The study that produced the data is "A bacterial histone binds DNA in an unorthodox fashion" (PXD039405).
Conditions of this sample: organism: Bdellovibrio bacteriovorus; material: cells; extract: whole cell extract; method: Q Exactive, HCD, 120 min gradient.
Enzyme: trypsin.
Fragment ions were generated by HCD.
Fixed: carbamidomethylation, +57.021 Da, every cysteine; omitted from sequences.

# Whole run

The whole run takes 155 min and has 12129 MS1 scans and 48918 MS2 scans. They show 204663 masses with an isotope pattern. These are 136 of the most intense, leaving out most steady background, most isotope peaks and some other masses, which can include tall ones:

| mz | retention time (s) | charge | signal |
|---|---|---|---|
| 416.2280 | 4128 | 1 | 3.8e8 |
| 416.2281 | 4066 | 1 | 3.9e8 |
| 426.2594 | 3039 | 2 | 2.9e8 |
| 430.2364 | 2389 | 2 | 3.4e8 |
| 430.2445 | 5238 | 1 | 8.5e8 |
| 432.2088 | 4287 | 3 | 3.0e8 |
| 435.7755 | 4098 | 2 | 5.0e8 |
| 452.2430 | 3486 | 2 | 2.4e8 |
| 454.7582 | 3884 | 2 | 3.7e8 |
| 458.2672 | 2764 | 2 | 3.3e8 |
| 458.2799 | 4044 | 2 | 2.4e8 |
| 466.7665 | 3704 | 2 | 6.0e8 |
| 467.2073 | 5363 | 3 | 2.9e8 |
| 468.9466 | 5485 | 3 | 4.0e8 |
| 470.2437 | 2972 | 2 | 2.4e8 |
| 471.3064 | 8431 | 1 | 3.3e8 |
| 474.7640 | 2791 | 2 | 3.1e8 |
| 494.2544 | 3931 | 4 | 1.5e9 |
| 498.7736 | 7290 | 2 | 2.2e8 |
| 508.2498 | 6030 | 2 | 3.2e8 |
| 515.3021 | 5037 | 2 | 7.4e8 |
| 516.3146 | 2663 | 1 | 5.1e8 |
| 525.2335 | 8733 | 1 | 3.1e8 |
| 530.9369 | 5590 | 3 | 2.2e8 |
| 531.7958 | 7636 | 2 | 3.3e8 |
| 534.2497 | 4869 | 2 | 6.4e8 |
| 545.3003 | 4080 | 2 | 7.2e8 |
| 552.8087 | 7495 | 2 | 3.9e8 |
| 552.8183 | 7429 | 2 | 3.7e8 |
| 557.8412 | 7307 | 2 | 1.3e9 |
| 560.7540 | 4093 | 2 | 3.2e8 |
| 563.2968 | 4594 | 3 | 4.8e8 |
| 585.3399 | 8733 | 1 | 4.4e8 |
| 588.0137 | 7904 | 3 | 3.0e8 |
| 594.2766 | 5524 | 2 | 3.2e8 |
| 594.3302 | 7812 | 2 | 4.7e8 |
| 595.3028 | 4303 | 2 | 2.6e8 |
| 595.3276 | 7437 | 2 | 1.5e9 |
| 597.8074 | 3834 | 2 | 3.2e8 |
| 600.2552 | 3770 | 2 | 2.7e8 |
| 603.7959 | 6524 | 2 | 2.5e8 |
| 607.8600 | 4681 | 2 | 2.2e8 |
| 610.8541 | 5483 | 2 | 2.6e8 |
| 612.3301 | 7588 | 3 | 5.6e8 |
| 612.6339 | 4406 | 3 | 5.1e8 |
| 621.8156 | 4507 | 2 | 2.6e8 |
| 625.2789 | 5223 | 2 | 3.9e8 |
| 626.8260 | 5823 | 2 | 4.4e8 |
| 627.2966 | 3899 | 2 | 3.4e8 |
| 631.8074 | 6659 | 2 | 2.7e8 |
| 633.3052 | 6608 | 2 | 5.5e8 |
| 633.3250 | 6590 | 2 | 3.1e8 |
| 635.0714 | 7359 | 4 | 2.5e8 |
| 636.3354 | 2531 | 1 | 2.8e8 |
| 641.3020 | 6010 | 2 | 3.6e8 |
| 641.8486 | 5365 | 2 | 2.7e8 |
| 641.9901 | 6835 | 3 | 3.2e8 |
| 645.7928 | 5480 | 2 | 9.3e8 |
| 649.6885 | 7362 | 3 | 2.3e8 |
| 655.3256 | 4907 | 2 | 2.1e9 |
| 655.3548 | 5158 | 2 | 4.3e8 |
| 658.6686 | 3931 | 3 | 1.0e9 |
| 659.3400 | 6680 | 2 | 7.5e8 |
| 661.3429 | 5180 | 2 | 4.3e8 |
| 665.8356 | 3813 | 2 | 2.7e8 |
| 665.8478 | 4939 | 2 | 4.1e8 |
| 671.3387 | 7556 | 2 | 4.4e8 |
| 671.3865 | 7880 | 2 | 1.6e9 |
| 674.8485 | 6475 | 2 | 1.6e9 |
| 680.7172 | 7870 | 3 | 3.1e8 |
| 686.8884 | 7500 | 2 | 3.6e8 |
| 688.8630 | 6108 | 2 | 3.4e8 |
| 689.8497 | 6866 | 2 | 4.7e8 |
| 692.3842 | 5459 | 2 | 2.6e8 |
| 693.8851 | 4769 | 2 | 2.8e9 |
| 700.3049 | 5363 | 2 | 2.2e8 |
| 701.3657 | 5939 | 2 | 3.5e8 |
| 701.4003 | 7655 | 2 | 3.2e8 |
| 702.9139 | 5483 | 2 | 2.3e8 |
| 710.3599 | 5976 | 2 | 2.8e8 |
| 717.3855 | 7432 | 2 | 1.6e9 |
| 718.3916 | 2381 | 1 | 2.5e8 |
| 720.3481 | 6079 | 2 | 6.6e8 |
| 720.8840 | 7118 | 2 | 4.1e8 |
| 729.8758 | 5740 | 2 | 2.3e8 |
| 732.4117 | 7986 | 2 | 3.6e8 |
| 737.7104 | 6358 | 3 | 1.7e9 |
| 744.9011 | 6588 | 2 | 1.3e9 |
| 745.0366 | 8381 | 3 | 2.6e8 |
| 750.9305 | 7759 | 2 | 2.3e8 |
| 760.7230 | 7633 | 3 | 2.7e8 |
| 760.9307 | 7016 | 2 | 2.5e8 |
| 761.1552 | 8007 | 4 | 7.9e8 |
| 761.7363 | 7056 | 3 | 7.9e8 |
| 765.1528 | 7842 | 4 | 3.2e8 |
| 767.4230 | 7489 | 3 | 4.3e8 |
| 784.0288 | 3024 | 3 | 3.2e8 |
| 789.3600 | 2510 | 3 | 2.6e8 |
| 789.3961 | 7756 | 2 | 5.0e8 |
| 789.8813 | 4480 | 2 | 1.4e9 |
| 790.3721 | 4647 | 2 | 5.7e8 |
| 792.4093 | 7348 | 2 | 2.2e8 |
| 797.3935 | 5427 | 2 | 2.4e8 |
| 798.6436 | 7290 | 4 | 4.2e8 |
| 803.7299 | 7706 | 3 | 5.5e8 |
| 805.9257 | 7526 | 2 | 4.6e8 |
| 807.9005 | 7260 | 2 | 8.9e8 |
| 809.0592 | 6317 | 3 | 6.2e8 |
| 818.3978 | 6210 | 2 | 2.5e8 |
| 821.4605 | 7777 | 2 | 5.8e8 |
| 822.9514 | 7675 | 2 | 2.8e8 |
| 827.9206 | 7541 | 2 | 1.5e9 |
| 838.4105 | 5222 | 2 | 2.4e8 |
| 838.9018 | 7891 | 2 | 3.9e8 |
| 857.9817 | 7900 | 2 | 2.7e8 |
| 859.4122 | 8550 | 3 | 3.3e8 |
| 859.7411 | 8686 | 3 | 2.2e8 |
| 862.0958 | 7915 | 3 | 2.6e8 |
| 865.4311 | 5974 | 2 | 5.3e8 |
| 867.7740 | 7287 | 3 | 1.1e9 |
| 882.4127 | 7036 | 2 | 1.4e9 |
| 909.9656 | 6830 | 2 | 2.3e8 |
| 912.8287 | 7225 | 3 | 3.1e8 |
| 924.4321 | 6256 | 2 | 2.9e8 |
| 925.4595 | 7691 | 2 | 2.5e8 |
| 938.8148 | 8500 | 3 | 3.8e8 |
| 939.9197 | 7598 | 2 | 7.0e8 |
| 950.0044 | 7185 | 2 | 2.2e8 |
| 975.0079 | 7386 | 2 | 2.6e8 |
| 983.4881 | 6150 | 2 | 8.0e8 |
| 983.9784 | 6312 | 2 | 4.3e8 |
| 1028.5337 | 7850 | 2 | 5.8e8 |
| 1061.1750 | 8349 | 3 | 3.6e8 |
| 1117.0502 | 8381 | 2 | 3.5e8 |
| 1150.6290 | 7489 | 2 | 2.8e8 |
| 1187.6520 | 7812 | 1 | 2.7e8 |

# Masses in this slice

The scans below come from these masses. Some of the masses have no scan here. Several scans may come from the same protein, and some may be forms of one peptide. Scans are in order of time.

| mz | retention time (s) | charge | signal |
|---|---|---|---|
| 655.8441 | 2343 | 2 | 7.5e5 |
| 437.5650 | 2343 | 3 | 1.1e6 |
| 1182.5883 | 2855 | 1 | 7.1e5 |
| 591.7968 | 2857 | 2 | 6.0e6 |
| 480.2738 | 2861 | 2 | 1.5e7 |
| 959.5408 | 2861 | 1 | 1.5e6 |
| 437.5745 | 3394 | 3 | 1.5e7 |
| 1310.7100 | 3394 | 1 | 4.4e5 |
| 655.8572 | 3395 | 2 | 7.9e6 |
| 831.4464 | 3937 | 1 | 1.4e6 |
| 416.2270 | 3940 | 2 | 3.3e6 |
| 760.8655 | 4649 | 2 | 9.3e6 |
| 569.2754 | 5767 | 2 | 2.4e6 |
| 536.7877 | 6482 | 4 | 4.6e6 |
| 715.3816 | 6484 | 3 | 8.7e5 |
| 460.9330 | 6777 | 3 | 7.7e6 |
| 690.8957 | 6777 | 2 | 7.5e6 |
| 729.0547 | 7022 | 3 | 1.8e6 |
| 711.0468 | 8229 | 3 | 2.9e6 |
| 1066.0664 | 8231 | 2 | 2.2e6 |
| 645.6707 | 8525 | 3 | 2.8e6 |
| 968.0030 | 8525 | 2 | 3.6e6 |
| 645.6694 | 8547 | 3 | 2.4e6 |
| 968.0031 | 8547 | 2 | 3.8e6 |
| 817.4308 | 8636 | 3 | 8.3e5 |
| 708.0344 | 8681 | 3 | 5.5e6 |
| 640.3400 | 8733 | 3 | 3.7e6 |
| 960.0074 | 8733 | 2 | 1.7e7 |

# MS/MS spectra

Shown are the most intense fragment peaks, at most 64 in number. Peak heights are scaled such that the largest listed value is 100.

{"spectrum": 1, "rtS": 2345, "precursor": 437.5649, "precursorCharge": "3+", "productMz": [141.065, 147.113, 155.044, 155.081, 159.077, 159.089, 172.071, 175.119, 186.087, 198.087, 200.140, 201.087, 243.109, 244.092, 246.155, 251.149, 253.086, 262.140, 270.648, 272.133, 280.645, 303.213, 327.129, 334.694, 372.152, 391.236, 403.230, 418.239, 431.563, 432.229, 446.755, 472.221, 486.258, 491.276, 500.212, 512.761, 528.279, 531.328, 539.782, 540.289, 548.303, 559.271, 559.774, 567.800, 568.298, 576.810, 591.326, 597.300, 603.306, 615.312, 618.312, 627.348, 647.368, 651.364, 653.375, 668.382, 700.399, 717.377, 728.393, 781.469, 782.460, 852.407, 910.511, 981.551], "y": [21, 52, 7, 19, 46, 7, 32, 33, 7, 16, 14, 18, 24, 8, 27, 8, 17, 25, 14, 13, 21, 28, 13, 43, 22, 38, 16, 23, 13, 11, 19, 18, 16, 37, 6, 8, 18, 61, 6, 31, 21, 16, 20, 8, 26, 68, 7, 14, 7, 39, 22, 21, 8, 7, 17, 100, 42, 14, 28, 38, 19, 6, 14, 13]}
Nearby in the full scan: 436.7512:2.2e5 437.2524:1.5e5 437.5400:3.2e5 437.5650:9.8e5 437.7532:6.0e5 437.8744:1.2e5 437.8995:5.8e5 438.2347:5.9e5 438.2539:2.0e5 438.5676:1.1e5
Fragment ions: {"b2-H2O": 141.065, "y1": 147.113, "b2": 159.077, "int. GN": 172.071, "int. NA": 186.087, "b3-H2O": 198.087, "int. AE": 201.087, "int. GNA": 243.109, "int. IH": 251.149, "int. DR": 272.133, "y2": 303.213, "y5(2+)": 334.694, "int. GNAE": 372.152, "y6(2+)": 391.236, "y3": 418.239, "precursor-H2O(3+)": 431.563, "y7-H2O(2+)": 446.755, "y8(2+)": 491.276, "y4": 531.328, "y9-NH3(2+)": 539.782, "y9(2+)": 548.303, "y10-H2O(2+)": 567.800, "y10-NH3(2+)": 568.298, "y10(2+)": 576.810, "y5-NH3": 651.364, "y5": 668.382, "y6": 781.469, "y7": 910.511, "y8": 981.551}
Possible sequences: {"GTGNAEIHLDRK": "99%"}

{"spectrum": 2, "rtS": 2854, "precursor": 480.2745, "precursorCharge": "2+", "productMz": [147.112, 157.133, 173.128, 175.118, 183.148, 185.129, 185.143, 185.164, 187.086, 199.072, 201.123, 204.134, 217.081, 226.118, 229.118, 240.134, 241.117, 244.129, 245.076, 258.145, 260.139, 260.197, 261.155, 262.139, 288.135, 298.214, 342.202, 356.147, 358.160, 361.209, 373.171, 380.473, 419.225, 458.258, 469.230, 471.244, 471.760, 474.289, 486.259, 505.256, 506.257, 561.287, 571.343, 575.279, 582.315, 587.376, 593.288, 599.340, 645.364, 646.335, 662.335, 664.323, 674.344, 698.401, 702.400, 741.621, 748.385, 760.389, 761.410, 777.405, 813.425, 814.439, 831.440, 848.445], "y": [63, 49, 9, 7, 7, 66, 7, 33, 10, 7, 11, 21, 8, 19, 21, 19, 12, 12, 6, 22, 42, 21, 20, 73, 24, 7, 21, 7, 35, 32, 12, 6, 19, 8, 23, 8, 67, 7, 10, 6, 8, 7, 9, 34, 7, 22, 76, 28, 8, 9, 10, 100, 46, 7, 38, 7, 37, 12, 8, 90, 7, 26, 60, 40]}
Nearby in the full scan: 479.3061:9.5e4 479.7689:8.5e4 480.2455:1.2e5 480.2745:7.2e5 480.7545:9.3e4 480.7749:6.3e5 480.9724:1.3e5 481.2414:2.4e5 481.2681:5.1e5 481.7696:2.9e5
Fragment ions: {"y1": 147.112, "b2-H2O": 240.134, "b2-NH3": 241.117, "y2-H2O": 244.129, "b2": 258.145, "y2": 262.139, "int. DLL": 342.202, "b3-NH3": 356.147, "int. EDL": 358.160, "y3": 361.209, "b3": 373.171, "a4": 458.258, "b4-NH3": 469.230, "int. EDLL": 471.244, "precursor-NH3(2+)": 471.760, "y4": 474.289, "b4": 486.259, "a5": 571.343, "b5-NH3": 582.315, "y5": 587.376, "b5": 599.340, "b6": 698.401, "y6": 702.400, "b7": 813.425, "y7": 831.440}
Possible sequences: {"KEDLLVDK": "99%"}

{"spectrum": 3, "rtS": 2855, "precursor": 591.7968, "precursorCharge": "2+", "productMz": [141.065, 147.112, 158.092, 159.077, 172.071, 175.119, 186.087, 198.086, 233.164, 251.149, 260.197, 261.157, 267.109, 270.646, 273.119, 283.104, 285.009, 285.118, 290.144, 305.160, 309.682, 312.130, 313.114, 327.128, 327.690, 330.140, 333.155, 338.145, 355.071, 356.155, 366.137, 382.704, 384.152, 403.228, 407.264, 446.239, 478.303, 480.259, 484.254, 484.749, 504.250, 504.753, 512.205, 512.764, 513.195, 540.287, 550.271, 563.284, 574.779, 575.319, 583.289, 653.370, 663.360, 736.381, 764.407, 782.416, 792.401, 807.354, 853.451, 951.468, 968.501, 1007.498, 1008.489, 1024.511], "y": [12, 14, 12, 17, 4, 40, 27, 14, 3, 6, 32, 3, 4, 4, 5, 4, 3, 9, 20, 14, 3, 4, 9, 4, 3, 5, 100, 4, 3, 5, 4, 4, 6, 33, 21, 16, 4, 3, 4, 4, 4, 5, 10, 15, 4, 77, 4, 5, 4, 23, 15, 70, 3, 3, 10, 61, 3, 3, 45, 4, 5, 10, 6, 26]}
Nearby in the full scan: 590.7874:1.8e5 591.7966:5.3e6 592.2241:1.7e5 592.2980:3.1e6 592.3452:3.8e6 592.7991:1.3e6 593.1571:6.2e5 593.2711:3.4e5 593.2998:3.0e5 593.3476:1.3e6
Relative to scan 1, the neutral mass is about 128.09 Da lighter. Recurring here: that scan's b2. Shifted by that mass: that scan's y2 to 175.119 (y1 here), y3 to 290.144 (y2 here), y4 to 403.228 (y3 here), y5 to 540.287 (y4 here), y6 to 653.370 (y5 here).
Fragment ions: {"b2-H2O": 141.065, "y1-NH3": 158.092, "b2": 159.077, "int. GN": 172.071, "y1": 175.119, "int. NA": 186.087, "b3-H2O": 198.086, "int. IH": 251.149, "y2-NH3": 273.119, "y2": 290.144, "b4-H2O": 312.130, "b4-NH3": 313.114, "b4": 330.140, "y6-H2O(2+)": 382.704, "b5-NH3": 384.152, "y3": 403.228, "y8(2+)": 484.254, "y9-NH3(2+)": 504.250, "y9-NH3(2+) M+1": 504.753, "b6-H2O": 512.205, "y9(2+)": 512.764, "b6-NH3": 513.195, "y4": 540.287, "y10(2+)": 563.284, "precursor-NH3(2+)": 583.289, "y5": 653.370, "y6-H2O": 764.407, "y6": 782.416, "y7": 853.451, "y9-NH3": 1007.498, "y9": 1024.511}
Possible sequences: {"GTGNAEIHLDR": "99%"}

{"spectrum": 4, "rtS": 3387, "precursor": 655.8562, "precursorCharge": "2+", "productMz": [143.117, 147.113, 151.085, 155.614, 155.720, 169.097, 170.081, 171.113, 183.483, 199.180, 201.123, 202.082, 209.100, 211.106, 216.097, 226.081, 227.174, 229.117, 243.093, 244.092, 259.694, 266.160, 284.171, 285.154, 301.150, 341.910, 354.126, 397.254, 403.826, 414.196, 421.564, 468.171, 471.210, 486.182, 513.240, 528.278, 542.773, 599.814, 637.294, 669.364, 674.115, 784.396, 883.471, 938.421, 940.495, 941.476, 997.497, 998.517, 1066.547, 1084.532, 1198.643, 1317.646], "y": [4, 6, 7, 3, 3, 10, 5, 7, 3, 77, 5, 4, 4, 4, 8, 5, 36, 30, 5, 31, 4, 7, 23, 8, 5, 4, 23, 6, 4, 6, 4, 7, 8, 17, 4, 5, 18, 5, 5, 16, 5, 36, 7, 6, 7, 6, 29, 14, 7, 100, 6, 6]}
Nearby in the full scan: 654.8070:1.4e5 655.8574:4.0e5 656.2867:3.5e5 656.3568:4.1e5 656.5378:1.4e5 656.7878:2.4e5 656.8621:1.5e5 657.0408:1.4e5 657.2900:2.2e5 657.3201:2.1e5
Fragment ions: {"y1": 147.113, "a2": 199.180, "int. LS": 201.123, "int. SN": 202.082, "b2": 227.174, "y2-H2O": 266.160, "y2": 284.171, "int. SGGV": 301.150, "y3": 397.254, "y11(2+)": 542.773, "y6": 669.364, "y7": 784.396, "y8": 883.471, "y9": 940.495, "y10": 997.497, "y11": 1084.532}
Possible sequences: {"ILSGGVDSNALHK": "99%"}

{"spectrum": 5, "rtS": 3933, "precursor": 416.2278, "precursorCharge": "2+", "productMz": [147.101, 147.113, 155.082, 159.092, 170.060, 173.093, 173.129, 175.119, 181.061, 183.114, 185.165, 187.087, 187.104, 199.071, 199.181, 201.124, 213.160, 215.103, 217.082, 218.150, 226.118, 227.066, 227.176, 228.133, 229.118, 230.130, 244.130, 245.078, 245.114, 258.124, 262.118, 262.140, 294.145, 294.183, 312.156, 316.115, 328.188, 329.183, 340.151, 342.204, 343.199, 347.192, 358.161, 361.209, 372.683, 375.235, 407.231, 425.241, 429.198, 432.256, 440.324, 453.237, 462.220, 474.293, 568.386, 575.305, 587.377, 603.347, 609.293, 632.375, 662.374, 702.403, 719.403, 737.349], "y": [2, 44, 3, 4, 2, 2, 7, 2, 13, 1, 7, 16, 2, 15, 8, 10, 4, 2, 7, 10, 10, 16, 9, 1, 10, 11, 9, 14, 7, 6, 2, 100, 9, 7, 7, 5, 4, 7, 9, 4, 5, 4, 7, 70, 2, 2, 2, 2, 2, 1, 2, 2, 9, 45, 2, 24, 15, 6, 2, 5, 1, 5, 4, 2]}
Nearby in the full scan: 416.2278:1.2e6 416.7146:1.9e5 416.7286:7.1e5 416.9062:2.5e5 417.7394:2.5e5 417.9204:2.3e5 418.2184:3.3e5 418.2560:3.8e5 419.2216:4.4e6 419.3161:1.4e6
Compared with scan 2, the neutral mass is about 128.09 Da lighter. Recurring here: scan 2's y1, y2, y3, y4, y5 and y6. Moved by the same mass: scan 2's b3 to 245.078 (b2 here), b4 to 358.161 (b3 here).
Fragment ions: {"y1": 147.113, "int. LV-CO": 185.165, "int. LL-CO": 199.181, "int. DL-CO": 201.124, "int. LV": 213.160, "int. VD": 215.103, "a2": 217.082, "b2-H2O": 227.066, "int. LL": 227.176, "int. DL": 229.118, "y2-H2O": 244.130, "b2": 245.078, "y2-NH3": 245.114, "y2": 262.140, "int. LVD": 328.188, "b3-H2O": 340.151, "int. DLL": 342.204, "y3-H2O": 343.199, "b3": 358.161, "y3": 361.209, "b4-H2O": 453.237, "y4": 474.293, "y5": 587.377, "y6": 702.403}
Possible sequences: {"EDLLVDK": "99%"}

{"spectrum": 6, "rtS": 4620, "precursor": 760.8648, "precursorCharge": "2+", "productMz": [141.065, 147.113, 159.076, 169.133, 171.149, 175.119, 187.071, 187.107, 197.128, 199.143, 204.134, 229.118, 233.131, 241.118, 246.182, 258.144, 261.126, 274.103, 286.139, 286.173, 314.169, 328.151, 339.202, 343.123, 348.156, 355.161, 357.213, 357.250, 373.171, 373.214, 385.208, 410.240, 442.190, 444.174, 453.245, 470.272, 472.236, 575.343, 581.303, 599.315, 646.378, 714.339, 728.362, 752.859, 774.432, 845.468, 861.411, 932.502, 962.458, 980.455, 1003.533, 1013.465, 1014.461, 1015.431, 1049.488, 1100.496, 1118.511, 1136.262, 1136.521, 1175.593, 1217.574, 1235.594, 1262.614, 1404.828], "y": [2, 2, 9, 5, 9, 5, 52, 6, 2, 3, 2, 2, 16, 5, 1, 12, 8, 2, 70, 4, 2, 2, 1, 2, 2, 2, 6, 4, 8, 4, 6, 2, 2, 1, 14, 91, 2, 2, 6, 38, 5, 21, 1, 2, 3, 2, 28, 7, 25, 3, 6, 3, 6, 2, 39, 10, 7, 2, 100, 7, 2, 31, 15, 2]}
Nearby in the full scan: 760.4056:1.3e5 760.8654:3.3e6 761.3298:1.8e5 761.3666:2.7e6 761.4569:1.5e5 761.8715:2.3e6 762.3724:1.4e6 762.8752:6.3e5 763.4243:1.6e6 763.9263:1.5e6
Fragment ions: {"a2": 159.076, "int. VV-CO": 171.149, "y1": 175.119, "b2": 187.071, "int. VS": 187.107, "int. VV": 199.143, "int. EV": 229.118, "a3": 258.144, "b3": 286.139, "a4": 357.213, "b4": 385.208, "y4-NH3": 453.245, "y4": 470.272, "b5": 472.236, "y5-H2O": 581.303, "y5": 599.315, "y6": 714.339, "y7": 861.411, "y8": 962.458, "y9": 1049.488, "y10-H2O": 1118.511, "y10": 1136.521, "y11-H2O": 1217.574, "y11": 1235.594}
Possible sequences: {"GEVVSSTFDEPPTR": "99%"}

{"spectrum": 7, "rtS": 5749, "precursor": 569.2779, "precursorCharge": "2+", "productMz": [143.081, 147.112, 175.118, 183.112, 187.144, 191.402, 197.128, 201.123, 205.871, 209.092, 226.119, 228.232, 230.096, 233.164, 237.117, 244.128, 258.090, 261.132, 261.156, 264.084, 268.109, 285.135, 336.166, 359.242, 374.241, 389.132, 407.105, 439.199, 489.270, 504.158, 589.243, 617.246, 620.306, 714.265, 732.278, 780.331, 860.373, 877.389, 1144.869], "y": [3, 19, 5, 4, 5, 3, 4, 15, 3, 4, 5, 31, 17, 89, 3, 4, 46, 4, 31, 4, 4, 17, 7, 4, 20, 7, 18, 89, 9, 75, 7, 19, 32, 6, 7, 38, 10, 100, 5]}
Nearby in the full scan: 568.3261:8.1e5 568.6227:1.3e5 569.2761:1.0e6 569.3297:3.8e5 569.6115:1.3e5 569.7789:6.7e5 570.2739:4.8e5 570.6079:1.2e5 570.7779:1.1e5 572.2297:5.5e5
Fragment ions: {"y1": 147.112, "int. PC-CO": 230.096, "a2": 233.164, "y2-NH3": 244.128, "int. PC": 258.090, "b2": 261.156, "y3": 374.241, "int. PCM": 389.132, "int. CMD": 407.105, "y7(2+)": 439.199, "y4": 489.270, "int. PCMD": 504.158, "y5": 620.306, "y6": 780.331, "y7-NH3": 860.373, "b7": 877.389}
Possible sequences: {"IFPCMDINK": "99%"}

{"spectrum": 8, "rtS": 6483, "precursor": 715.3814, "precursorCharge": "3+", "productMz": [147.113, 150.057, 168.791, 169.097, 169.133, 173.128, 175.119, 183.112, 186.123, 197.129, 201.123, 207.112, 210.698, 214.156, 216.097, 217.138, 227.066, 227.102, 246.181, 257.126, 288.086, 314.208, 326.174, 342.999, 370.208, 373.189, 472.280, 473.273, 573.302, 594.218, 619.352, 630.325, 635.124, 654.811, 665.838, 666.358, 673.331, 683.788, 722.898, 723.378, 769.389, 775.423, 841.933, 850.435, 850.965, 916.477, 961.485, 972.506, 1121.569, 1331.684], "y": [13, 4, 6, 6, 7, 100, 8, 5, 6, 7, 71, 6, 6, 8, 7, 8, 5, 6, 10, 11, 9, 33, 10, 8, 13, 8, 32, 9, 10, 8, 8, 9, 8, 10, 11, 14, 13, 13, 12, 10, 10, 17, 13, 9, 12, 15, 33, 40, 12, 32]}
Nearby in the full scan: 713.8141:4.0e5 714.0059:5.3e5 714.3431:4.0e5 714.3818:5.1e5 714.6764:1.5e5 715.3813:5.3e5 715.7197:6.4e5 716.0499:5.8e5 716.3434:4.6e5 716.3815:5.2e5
Fragment ions: {"y1": 147.113, "a2": 173.128, "b2-H2O": 183.112, "b2": 201.123, "int. PE": 227.102, "y2": 246.181, "int. QQ": 257.126, "b3": 314.208, "int. QQI": 370.208, "int. LMQ": 373.189, "y4": 472.280, "b5": 573.302, "y11(2+)": 630.325, "y12(2+)": 665.838, "y6": 723.378, "y15-NH3(2+)": 841.933, "y15(2+)": 850.435, "y8": 961.485, "y17(2+)": 972.506}
Possible sequences: {"TVLMQQIANAITHNHPEVK": "99%"}

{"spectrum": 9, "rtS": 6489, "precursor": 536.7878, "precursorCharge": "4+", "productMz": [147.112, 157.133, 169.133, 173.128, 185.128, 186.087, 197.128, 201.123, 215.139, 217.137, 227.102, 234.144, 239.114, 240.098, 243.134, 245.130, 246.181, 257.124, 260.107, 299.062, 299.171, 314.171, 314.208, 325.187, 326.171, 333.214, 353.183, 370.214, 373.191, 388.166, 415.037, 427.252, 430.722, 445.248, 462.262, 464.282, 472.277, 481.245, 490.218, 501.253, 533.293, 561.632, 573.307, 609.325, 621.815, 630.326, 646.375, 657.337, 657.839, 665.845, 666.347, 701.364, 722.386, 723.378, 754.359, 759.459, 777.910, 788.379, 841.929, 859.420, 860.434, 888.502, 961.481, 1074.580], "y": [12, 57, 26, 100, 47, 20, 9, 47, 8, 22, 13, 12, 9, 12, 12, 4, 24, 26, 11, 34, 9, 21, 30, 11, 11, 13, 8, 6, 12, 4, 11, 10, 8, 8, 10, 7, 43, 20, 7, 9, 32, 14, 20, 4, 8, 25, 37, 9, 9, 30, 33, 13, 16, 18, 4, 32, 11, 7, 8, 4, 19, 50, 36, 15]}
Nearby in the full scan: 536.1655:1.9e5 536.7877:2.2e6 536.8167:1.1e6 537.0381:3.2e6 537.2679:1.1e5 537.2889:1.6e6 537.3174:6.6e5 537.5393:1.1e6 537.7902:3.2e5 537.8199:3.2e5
The same neutral mass as scan 8, in a different charge state and at about the same time. Shared peaks include that scan's b5, y1, y2, y4, y6, y8, y11(2+) and y12(2+).
Fragment ions: {"y1": 147.112, "a2": 173.128, "int. AN": 186.087, "int. IT-H2O": 197.128, "b2": 201.123, "int. IT": 215.139, "int. LM-CO": 217.137, "int. PE": 227.102, "int. TH": 239.114, "int. LM": 245.130, "y2": 246.181, "int. QQ": 257.124, "int. MQ": 260.107, "int. IAN": 299.171, "b3": 314.208, "int. PEV": 326.171, "y6-H2O(2+)": 353.183, "int. LMQ": 373.191, "int. MQQ": 388.166, "y7(2+)": 430.722, "b4": 445.248, "y4": 472.277, "y8(2+)": 481.245, "int. THNH": 490.218, "b5": 573.307, "y11-NH3(2+)": 621.815, "y11(2+)": 630.326, "y12-NH3(2+)": 657.337, "y12-NH3(2+) M+1": 657.839, "y12(2+)": 665.845, "y12(2+) M+1": 666.347, "b6": 701.364, "y13(2+)": 722.386, "y6": 723.378, "y14-NH3(2+)": 777.910, "y15-NH3(2+)": 841.929, "y7": 860.434, "y8": 961.481}
Possible sequences: {"TVLMQQIANAITHNHPEVK": "99%"}
Looks chimeric with: ALELLAEVSK/2 at m/z 536.82, with b2 185.128, y2 234.144, b3 314.171, y3 333.214, b4 427.252, y5 533.293, y6 646.375, y7 759.459, y8 888.502

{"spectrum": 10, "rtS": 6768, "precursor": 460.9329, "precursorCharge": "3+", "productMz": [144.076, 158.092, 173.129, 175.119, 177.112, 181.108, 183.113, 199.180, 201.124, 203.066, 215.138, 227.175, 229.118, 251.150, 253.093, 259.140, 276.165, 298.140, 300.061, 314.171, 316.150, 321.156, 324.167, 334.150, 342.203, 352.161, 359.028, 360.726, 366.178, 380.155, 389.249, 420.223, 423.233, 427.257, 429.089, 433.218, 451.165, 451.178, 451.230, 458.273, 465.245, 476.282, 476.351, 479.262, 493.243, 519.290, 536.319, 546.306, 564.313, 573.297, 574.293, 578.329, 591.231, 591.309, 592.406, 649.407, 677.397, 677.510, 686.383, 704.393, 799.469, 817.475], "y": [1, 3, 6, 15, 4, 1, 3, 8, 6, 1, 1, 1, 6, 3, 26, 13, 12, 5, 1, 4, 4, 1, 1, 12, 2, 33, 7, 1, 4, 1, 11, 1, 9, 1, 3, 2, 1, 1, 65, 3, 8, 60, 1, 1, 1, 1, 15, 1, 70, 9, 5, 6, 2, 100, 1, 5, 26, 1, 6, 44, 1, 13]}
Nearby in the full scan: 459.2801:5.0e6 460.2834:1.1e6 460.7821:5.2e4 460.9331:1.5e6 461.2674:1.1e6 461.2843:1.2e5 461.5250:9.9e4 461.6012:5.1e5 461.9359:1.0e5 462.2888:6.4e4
Fragment ions: {"y1-NH3": 158.092, "int. SI-CO": 173.129, "y1": 175.119, "int. SI-H2O": 183.113, "int. IL-CO": 199.180, "int. SI": 201.124, "int. DS": 203.066, "int. IT": 215.138, "int. IL": 227.175, "int. LD": 229.118, "b2": 253.093, "y2-NH3": 259.140, "y2": 276.165, "int. LDS-H2O": 298.140, "int. DVV": 314.171, "int. LDS": 316.150, "a3": 324.167, "b3-H2O": 334.150, "int. LLD": 342.203, "b3": 352.161, "y3": 389.249, "a4": 423.233, "int. DVVI": 427.257, "b4-H2O": 433.218, "b4": 451.230, "y4-H2O": 458.273, "y4": 476.282, "a5": 536.319, "b5-H2O": 546.306, "b5": 564.313, "y5-H2O": 573.297, "y5": 591.309, "a6": 649.407, "b6": 677.397, "y6-H2O": 686.383, "y6": 704.393, "y7-H2O": 799.469, "y7": 817.475}
Possible sequences: {"HDVVILLDSITR": "99%"}

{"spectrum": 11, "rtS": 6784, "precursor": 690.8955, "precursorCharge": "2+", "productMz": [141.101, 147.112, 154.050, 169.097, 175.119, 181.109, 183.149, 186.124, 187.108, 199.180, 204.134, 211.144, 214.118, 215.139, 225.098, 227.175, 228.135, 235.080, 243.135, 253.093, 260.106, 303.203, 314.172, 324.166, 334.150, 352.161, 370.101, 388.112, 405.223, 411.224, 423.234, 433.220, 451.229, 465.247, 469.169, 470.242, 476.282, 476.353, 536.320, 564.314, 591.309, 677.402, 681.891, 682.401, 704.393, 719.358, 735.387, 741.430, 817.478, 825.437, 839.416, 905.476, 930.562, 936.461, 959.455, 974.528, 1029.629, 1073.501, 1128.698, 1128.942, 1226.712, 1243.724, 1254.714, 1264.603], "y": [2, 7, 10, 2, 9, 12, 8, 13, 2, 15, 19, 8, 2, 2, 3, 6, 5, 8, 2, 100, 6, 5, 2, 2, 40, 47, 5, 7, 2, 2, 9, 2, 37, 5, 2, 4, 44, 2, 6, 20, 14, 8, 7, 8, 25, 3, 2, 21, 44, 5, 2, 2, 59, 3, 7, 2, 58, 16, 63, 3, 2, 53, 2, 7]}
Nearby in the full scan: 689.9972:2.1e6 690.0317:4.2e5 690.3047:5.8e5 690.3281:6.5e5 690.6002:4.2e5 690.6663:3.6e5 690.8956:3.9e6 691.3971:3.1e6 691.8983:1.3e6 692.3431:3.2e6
Same neutral mass as scan 10, at another charge and at about the same time. The peaks in common include that scan's b4, b5, b6, y1, y4, y5, y6 and y7.
Fragment ions: {"y1": 175.119, "int. IL-CO": 199.180, "int. IT": 215.139, "a2": 225.098, "int. IL": 227.175, "b2-H2O": 235.080, "b2": 253.093, "int. DVV": 314.172, "a3": 324.166, "b3-H2O": 334.150, "b3": 352.161, "a4": 423.234, "b4-H2O": 433.220, "b4": 451.229, "y4": 476.282, "a5": 536.320, "b5": 564.314, "y5": 591.309, "b6": 677.402, "precursor-H2O(2+)": 681.891, "y6": 704.393, "y7": 817.478, "y8": 930.562, "b9-H2O": 974.528, "y9": 1029.629, "y10": 1128.698, "y11": 1243.724}
Possible sequences: {"HDVVILLDSITR": "99%"}

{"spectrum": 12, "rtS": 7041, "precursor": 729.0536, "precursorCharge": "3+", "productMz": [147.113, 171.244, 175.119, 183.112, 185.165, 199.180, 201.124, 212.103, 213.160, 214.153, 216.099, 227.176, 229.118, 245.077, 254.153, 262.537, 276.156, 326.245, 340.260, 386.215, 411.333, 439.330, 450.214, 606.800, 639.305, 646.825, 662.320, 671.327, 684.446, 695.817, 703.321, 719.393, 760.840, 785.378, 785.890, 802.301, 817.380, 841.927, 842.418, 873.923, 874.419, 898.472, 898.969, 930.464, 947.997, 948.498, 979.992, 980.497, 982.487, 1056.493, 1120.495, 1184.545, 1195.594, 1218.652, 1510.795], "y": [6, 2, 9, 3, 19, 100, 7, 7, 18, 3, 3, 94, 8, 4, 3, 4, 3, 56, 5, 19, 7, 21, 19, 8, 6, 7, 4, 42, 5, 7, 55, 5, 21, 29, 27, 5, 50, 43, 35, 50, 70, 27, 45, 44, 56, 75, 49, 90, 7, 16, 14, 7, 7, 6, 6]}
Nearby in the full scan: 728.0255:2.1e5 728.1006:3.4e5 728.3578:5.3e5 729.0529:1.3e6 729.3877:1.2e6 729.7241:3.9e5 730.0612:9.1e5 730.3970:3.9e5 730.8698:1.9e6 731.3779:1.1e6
Fragment ions: {"y1": 175.119, "int. VT-H2O": 183.112, "int. IV-CO": 185.165, "a2": 199.180, "int. VT": 201.124, "int. IV": 213.160, "b2": 227.176, "int. ID": 229.118, "int. DE": 245.077, "b3": 326.245, "int. LLI": 340.260, "y3-CH4SO": 386.215, "a4": 411.333, "b4": 439.330, "y3": 450.214, "y11-CH4SO(2+)": 671.327, "y11(2+)": 703.321, "y12(2+)": 760.840, "y13-CH4SO(2+)": 785.378, "y13(2+)": 817.380, "y14-CH4SO(2+)": 841.927, "y14(2+)": 873.923, "y14(2+) M+1": 874.419, "y15(2+)": 930.464, "y16-CH4SO(2+)": 947.997, "y16-CH4SO(2+) M+1": 948.498, "y16(2+)": 979.992, "y16(2+) M+1": 980.497, "y9-CH4SO": 1056.493, "y9": 1120.495}
Possible sequences: {"LIVLLIDERPEEVTDM[Oxidation]QR": "99%"}

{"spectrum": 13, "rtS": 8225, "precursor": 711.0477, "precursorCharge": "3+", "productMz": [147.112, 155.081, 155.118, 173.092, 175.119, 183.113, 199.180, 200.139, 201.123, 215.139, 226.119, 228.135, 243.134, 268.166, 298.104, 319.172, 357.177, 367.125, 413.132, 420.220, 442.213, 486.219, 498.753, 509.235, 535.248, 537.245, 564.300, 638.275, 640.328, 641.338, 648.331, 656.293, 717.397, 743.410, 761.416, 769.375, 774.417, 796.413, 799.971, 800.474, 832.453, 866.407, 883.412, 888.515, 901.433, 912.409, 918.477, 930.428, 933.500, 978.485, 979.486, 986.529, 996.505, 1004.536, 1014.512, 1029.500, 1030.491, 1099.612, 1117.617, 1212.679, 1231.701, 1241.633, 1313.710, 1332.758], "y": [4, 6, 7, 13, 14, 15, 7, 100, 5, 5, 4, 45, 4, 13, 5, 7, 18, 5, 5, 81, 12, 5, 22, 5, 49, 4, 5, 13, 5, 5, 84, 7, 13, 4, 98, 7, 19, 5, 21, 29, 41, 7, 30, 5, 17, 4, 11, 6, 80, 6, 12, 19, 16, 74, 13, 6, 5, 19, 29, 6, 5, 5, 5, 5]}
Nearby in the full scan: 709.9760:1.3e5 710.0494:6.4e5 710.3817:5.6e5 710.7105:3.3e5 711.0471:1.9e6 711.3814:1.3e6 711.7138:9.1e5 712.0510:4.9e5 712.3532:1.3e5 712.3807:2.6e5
Fragment ions: {"int. AT-H2O": 155.081, "int. AT": 173.092, "y1": 175.119, "int. SL-H2O": 183.113, "a2": 200.139, "int. SL": 201.123, "int. LT": 215.139, "b2": 228.135, "int. IE": 243.134, "y3": 319.172, "b3": 357.177, "y4": 420.220, "b4": 486.219, "y5": 535.248, "y6": 648.331, "y7-H2O": 743.410, "y7": 761.416, "y8": 832.453, "b9-H2O": 883.412, "b9": 901.433, "y9": 933.500, "y10-H2O": 986.529, "b10-H2O": 996.505, "y10": 1004.536, "b10": 1014.512, "y11-H2O": 1099.612, "y11": 1117.617}
Possible sequences: {"NIEEGGSLTIIATALIDTGSR": "99%"}

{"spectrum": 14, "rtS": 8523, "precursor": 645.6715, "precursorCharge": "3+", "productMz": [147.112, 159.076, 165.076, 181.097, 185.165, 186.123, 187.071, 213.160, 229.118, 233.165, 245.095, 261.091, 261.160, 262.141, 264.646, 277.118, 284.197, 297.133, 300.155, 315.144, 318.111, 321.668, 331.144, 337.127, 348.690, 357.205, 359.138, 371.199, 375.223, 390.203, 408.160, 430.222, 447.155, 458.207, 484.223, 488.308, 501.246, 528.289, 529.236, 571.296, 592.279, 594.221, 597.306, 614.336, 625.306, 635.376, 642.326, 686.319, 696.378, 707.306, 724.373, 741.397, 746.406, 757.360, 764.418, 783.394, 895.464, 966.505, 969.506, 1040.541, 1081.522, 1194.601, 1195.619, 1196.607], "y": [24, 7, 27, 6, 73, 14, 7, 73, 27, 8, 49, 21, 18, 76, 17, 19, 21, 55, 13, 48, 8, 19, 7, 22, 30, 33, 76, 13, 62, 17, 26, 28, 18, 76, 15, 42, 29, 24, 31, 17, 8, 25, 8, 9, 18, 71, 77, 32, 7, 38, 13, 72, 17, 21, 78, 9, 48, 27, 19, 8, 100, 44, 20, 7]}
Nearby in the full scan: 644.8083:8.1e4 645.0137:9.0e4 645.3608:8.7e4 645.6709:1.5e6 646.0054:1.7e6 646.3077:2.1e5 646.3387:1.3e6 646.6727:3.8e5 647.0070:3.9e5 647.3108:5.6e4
Fragment ions: {"y1": 147.112, "int. DA-CO": 159.076, "a2": 185.165, "int. DA": 187.071, "b2": 213.160, "int. ID": 229.118, "int. FL-CO": 233.165, "int. PM[Oxidation]": 245.095, "int. ME": 261.091, "int. FL": 261.160, "y2": 262.141, "int. EF": 277.118, "b3": 284.197, "int. IDA": 300.155, "int. DAM": 318.111, "int. PM[Oxidation]N": 359.138, "y3": 375.223, "int. EFL": 390.203, "int. MEF": 408.160, "int. DAME": 447.155, "int. PM[Oxidation]NV": 458.207, "y4": 488.308, "b5": 528.289, "a6": 614.336, "b6-NH3": 625.306, "y5": 635.376, "b6": 642.326, "int. PM[Oxidation]NVID": 686.319, "b7-NH3": 724.373, "b7": 741.397, "y6-H2O": 746.406, "y6": 764.418, "y7": 895.464, "y8": 966.505, "b9": 969.506, "b10": 1040.541, "y9": 1081.522, "y10": 1194.601}
Possible sequences: {"VLAPM[Oxidation]NVIDAMEFLIDK": "99%"}

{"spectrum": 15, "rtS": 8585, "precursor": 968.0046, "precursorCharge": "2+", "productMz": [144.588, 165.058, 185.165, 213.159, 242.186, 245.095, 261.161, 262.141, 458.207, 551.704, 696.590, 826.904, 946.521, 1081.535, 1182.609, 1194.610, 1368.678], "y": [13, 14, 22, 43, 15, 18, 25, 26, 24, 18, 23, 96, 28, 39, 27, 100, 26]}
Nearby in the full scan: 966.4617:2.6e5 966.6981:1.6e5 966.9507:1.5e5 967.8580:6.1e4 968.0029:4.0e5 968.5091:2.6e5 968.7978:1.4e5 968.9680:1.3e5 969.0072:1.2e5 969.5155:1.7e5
Same neutral mass as scan 14, in a different charge state. The peaks in common include scan 14's b2, y2, y9 and y10.
Fragment ions: {"a2": 185.165, "b2": 213.159, "int. PM[Oxidation]": 245.095, "int. FL": 261.161, "y2": 262.141, "int. PM[Oxidation]NV": 458.207, "y9": 1081.535, "y10": 1194.610}
Possible sequences: {"VLAPM[Oxidation]NVIDAMEFLIDK": "90%"}

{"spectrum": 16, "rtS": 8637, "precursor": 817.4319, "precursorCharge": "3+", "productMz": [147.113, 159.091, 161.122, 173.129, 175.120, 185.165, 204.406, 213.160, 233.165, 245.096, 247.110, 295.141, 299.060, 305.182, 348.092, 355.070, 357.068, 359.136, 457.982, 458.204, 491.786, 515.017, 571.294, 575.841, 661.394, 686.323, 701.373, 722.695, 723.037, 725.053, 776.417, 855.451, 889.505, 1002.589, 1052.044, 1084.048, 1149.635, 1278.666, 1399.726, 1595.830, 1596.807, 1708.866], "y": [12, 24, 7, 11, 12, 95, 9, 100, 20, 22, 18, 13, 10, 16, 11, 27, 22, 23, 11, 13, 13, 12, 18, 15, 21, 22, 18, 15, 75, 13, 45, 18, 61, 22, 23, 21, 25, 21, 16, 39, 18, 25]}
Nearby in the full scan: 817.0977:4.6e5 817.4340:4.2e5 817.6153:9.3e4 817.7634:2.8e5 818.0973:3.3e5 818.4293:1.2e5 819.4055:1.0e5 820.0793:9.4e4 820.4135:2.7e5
Fragment ions: {"y1": 147.113, "a2": 185.165, "b2": 213.160, "int. PM[Oxidation]": 245.096, "y3": 305.182, "int. PM[Oxidation]N": 359.136, "int. PM[Oxidation]NV": 458.204, "int. PM[Oxidation]NVI": 571.294, "y6": 661.394, "int. PM[Oxidation]NVID": 686.323, "y7": 776.417, "y8": 889.505, "y9": 1002.589, "y10": 1149.635, "y14": 1595.830, "y15": 1708.866}
Possible sequences: {"VLAPM[Oxidation]NVIDAMEFLIDKVEGTK at M+1": "60%", "VLAPMNVIDAM[Oxidation]EFLIDKVEGTK at M+1": "30%"}

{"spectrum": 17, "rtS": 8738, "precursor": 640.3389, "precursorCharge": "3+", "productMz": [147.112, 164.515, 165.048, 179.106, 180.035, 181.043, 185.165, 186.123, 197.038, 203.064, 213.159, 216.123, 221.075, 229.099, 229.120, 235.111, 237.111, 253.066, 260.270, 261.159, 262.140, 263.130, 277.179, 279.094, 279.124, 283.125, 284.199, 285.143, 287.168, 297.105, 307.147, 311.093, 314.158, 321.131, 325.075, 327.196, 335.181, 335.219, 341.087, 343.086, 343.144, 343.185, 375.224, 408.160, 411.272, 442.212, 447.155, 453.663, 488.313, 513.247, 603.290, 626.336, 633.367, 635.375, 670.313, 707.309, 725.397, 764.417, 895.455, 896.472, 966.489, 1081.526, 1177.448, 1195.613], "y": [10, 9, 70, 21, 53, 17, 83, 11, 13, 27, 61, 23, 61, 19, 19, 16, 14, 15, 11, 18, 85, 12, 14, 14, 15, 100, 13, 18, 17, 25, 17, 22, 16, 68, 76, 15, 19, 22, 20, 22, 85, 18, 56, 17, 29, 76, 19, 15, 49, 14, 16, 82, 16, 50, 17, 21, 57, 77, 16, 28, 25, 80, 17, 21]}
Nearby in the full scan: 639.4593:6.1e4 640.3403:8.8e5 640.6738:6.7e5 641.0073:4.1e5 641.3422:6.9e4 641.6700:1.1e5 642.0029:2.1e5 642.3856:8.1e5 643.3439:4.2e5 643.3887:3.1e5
Against scan 14, the neutral mass is about 16.00 Da lighter. Shared peaks include scan 14's y2, y3, y4, y5, y6, y7, y8 and y9. Moved by the same mass: scan 14's b6 to 626.336, b7 to 725.397.
Fragment ions: {"y1": 147.112, "a2": 185.165, "b2": 213.159, "y2": 262.140, "b3": 284.199, "int. PMN": 343.144, "y3": 375.224, "int. MEF": 408.160, "int. PMNV": 442.212, "int. DAME": 447.155, "y4": 488.313, "b6": 626.336, "y5": 635.375, "b7": 725.397, "y6": 764.417, "y7": 895.455, "y8": 966.489, "y9": 1081.526}
Possible sequences: {"VLAPMNVIDAMEFLIDK": "99%"}

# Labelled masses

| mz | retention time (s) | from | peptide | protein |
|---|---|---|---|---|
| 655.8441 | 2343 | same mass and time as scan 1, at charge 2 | GTGNAEIHLDRK | rho |
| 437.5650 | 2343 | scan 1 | GTGNAEIHLDRK | rho |
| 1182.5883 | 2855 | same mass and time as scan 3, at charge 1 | GTGNAEIHLDR | rho |
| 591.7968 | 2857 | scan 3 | GTGNAEIHLDR | rho |
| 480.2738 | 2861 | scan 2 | KEDLLVDK | rho |
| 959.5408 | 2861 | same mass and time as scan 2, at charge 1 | KEDLLVDK | rho |
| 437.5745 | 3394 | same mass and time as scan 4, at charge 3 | ILSGGVDSNALHK | rho |
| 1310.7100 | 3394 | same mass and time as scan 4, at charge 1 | ILSGGVDSNALHK | rho |
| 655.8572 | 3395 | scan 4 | ILSGGVDSNALHK | rho |
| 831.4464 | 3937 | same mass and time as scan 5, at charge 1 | EDLLVDK | rho |
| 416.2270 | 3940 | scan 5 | EDLLVDK | rho |
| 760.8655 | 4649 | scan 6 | GEVVSSTFDEPPTR | rho |
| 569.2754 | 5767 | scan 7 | IFPCMDINK | rho |
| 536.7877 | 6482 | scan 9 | TVLMQQIANAITHNHPEVK | rho |
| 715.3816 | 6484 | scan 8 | TVLMQQIANAITHNHPEVK | rho |
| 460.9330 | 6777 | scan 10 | HDVVILLDSITR | rho |
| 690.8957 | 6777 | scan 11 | HDVVILLDSITR | rho |
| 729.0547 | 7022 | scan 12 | LIVLLIDERPEEVTDM[Oxidation]QR | rho |
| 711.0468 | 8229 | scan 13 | NIEEGGSLTIIATALIDTGSR | rho |
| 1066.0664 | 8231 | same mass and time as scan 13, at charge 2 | NIEEGGSLTIIATALIDTGSR | rho |
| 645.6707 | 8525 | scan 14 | VLAPM[Oxidation]NVIDAMEFLIDK | rho |
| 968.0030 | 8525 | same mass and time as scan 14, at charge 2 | VLAPM[Oxidation]NVIDAMEFLIDK | rho |
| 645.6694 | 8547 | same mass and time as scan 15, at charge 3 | VLAPM[Oxidation]NVIDAMEFLIDK | rho |
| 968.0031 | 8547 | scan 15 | VLAPM[Oxidation]NVIDAMEFLIDK | rho |
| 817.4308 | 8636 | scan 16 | VLAPM[Oxidation]NVIDAMEFLIDKVEGTK at M+1 (site uncertain) | rho |
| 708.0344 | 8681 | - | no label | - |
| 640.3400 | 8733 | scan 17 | VLAPMNVIDAMEFLIDK | rho |
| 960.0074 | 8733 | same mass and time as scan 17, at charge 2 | VLAPMNVIDAMEFLIDK | rho |

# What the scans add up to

- Scans 1, 2, 3, 4, 5, 6, 7, 8, 9, 10, 11, 12, 13, 14, 15, 16 and 17: 13 peptides of Transcription termination factor Rho (rho, Q6MRL2). These scans cover residues 346-382, 386-399, 419-430, 445-457, 467-487, 498-509, 515-523, 528-535 and 547-568 of its 581 residues.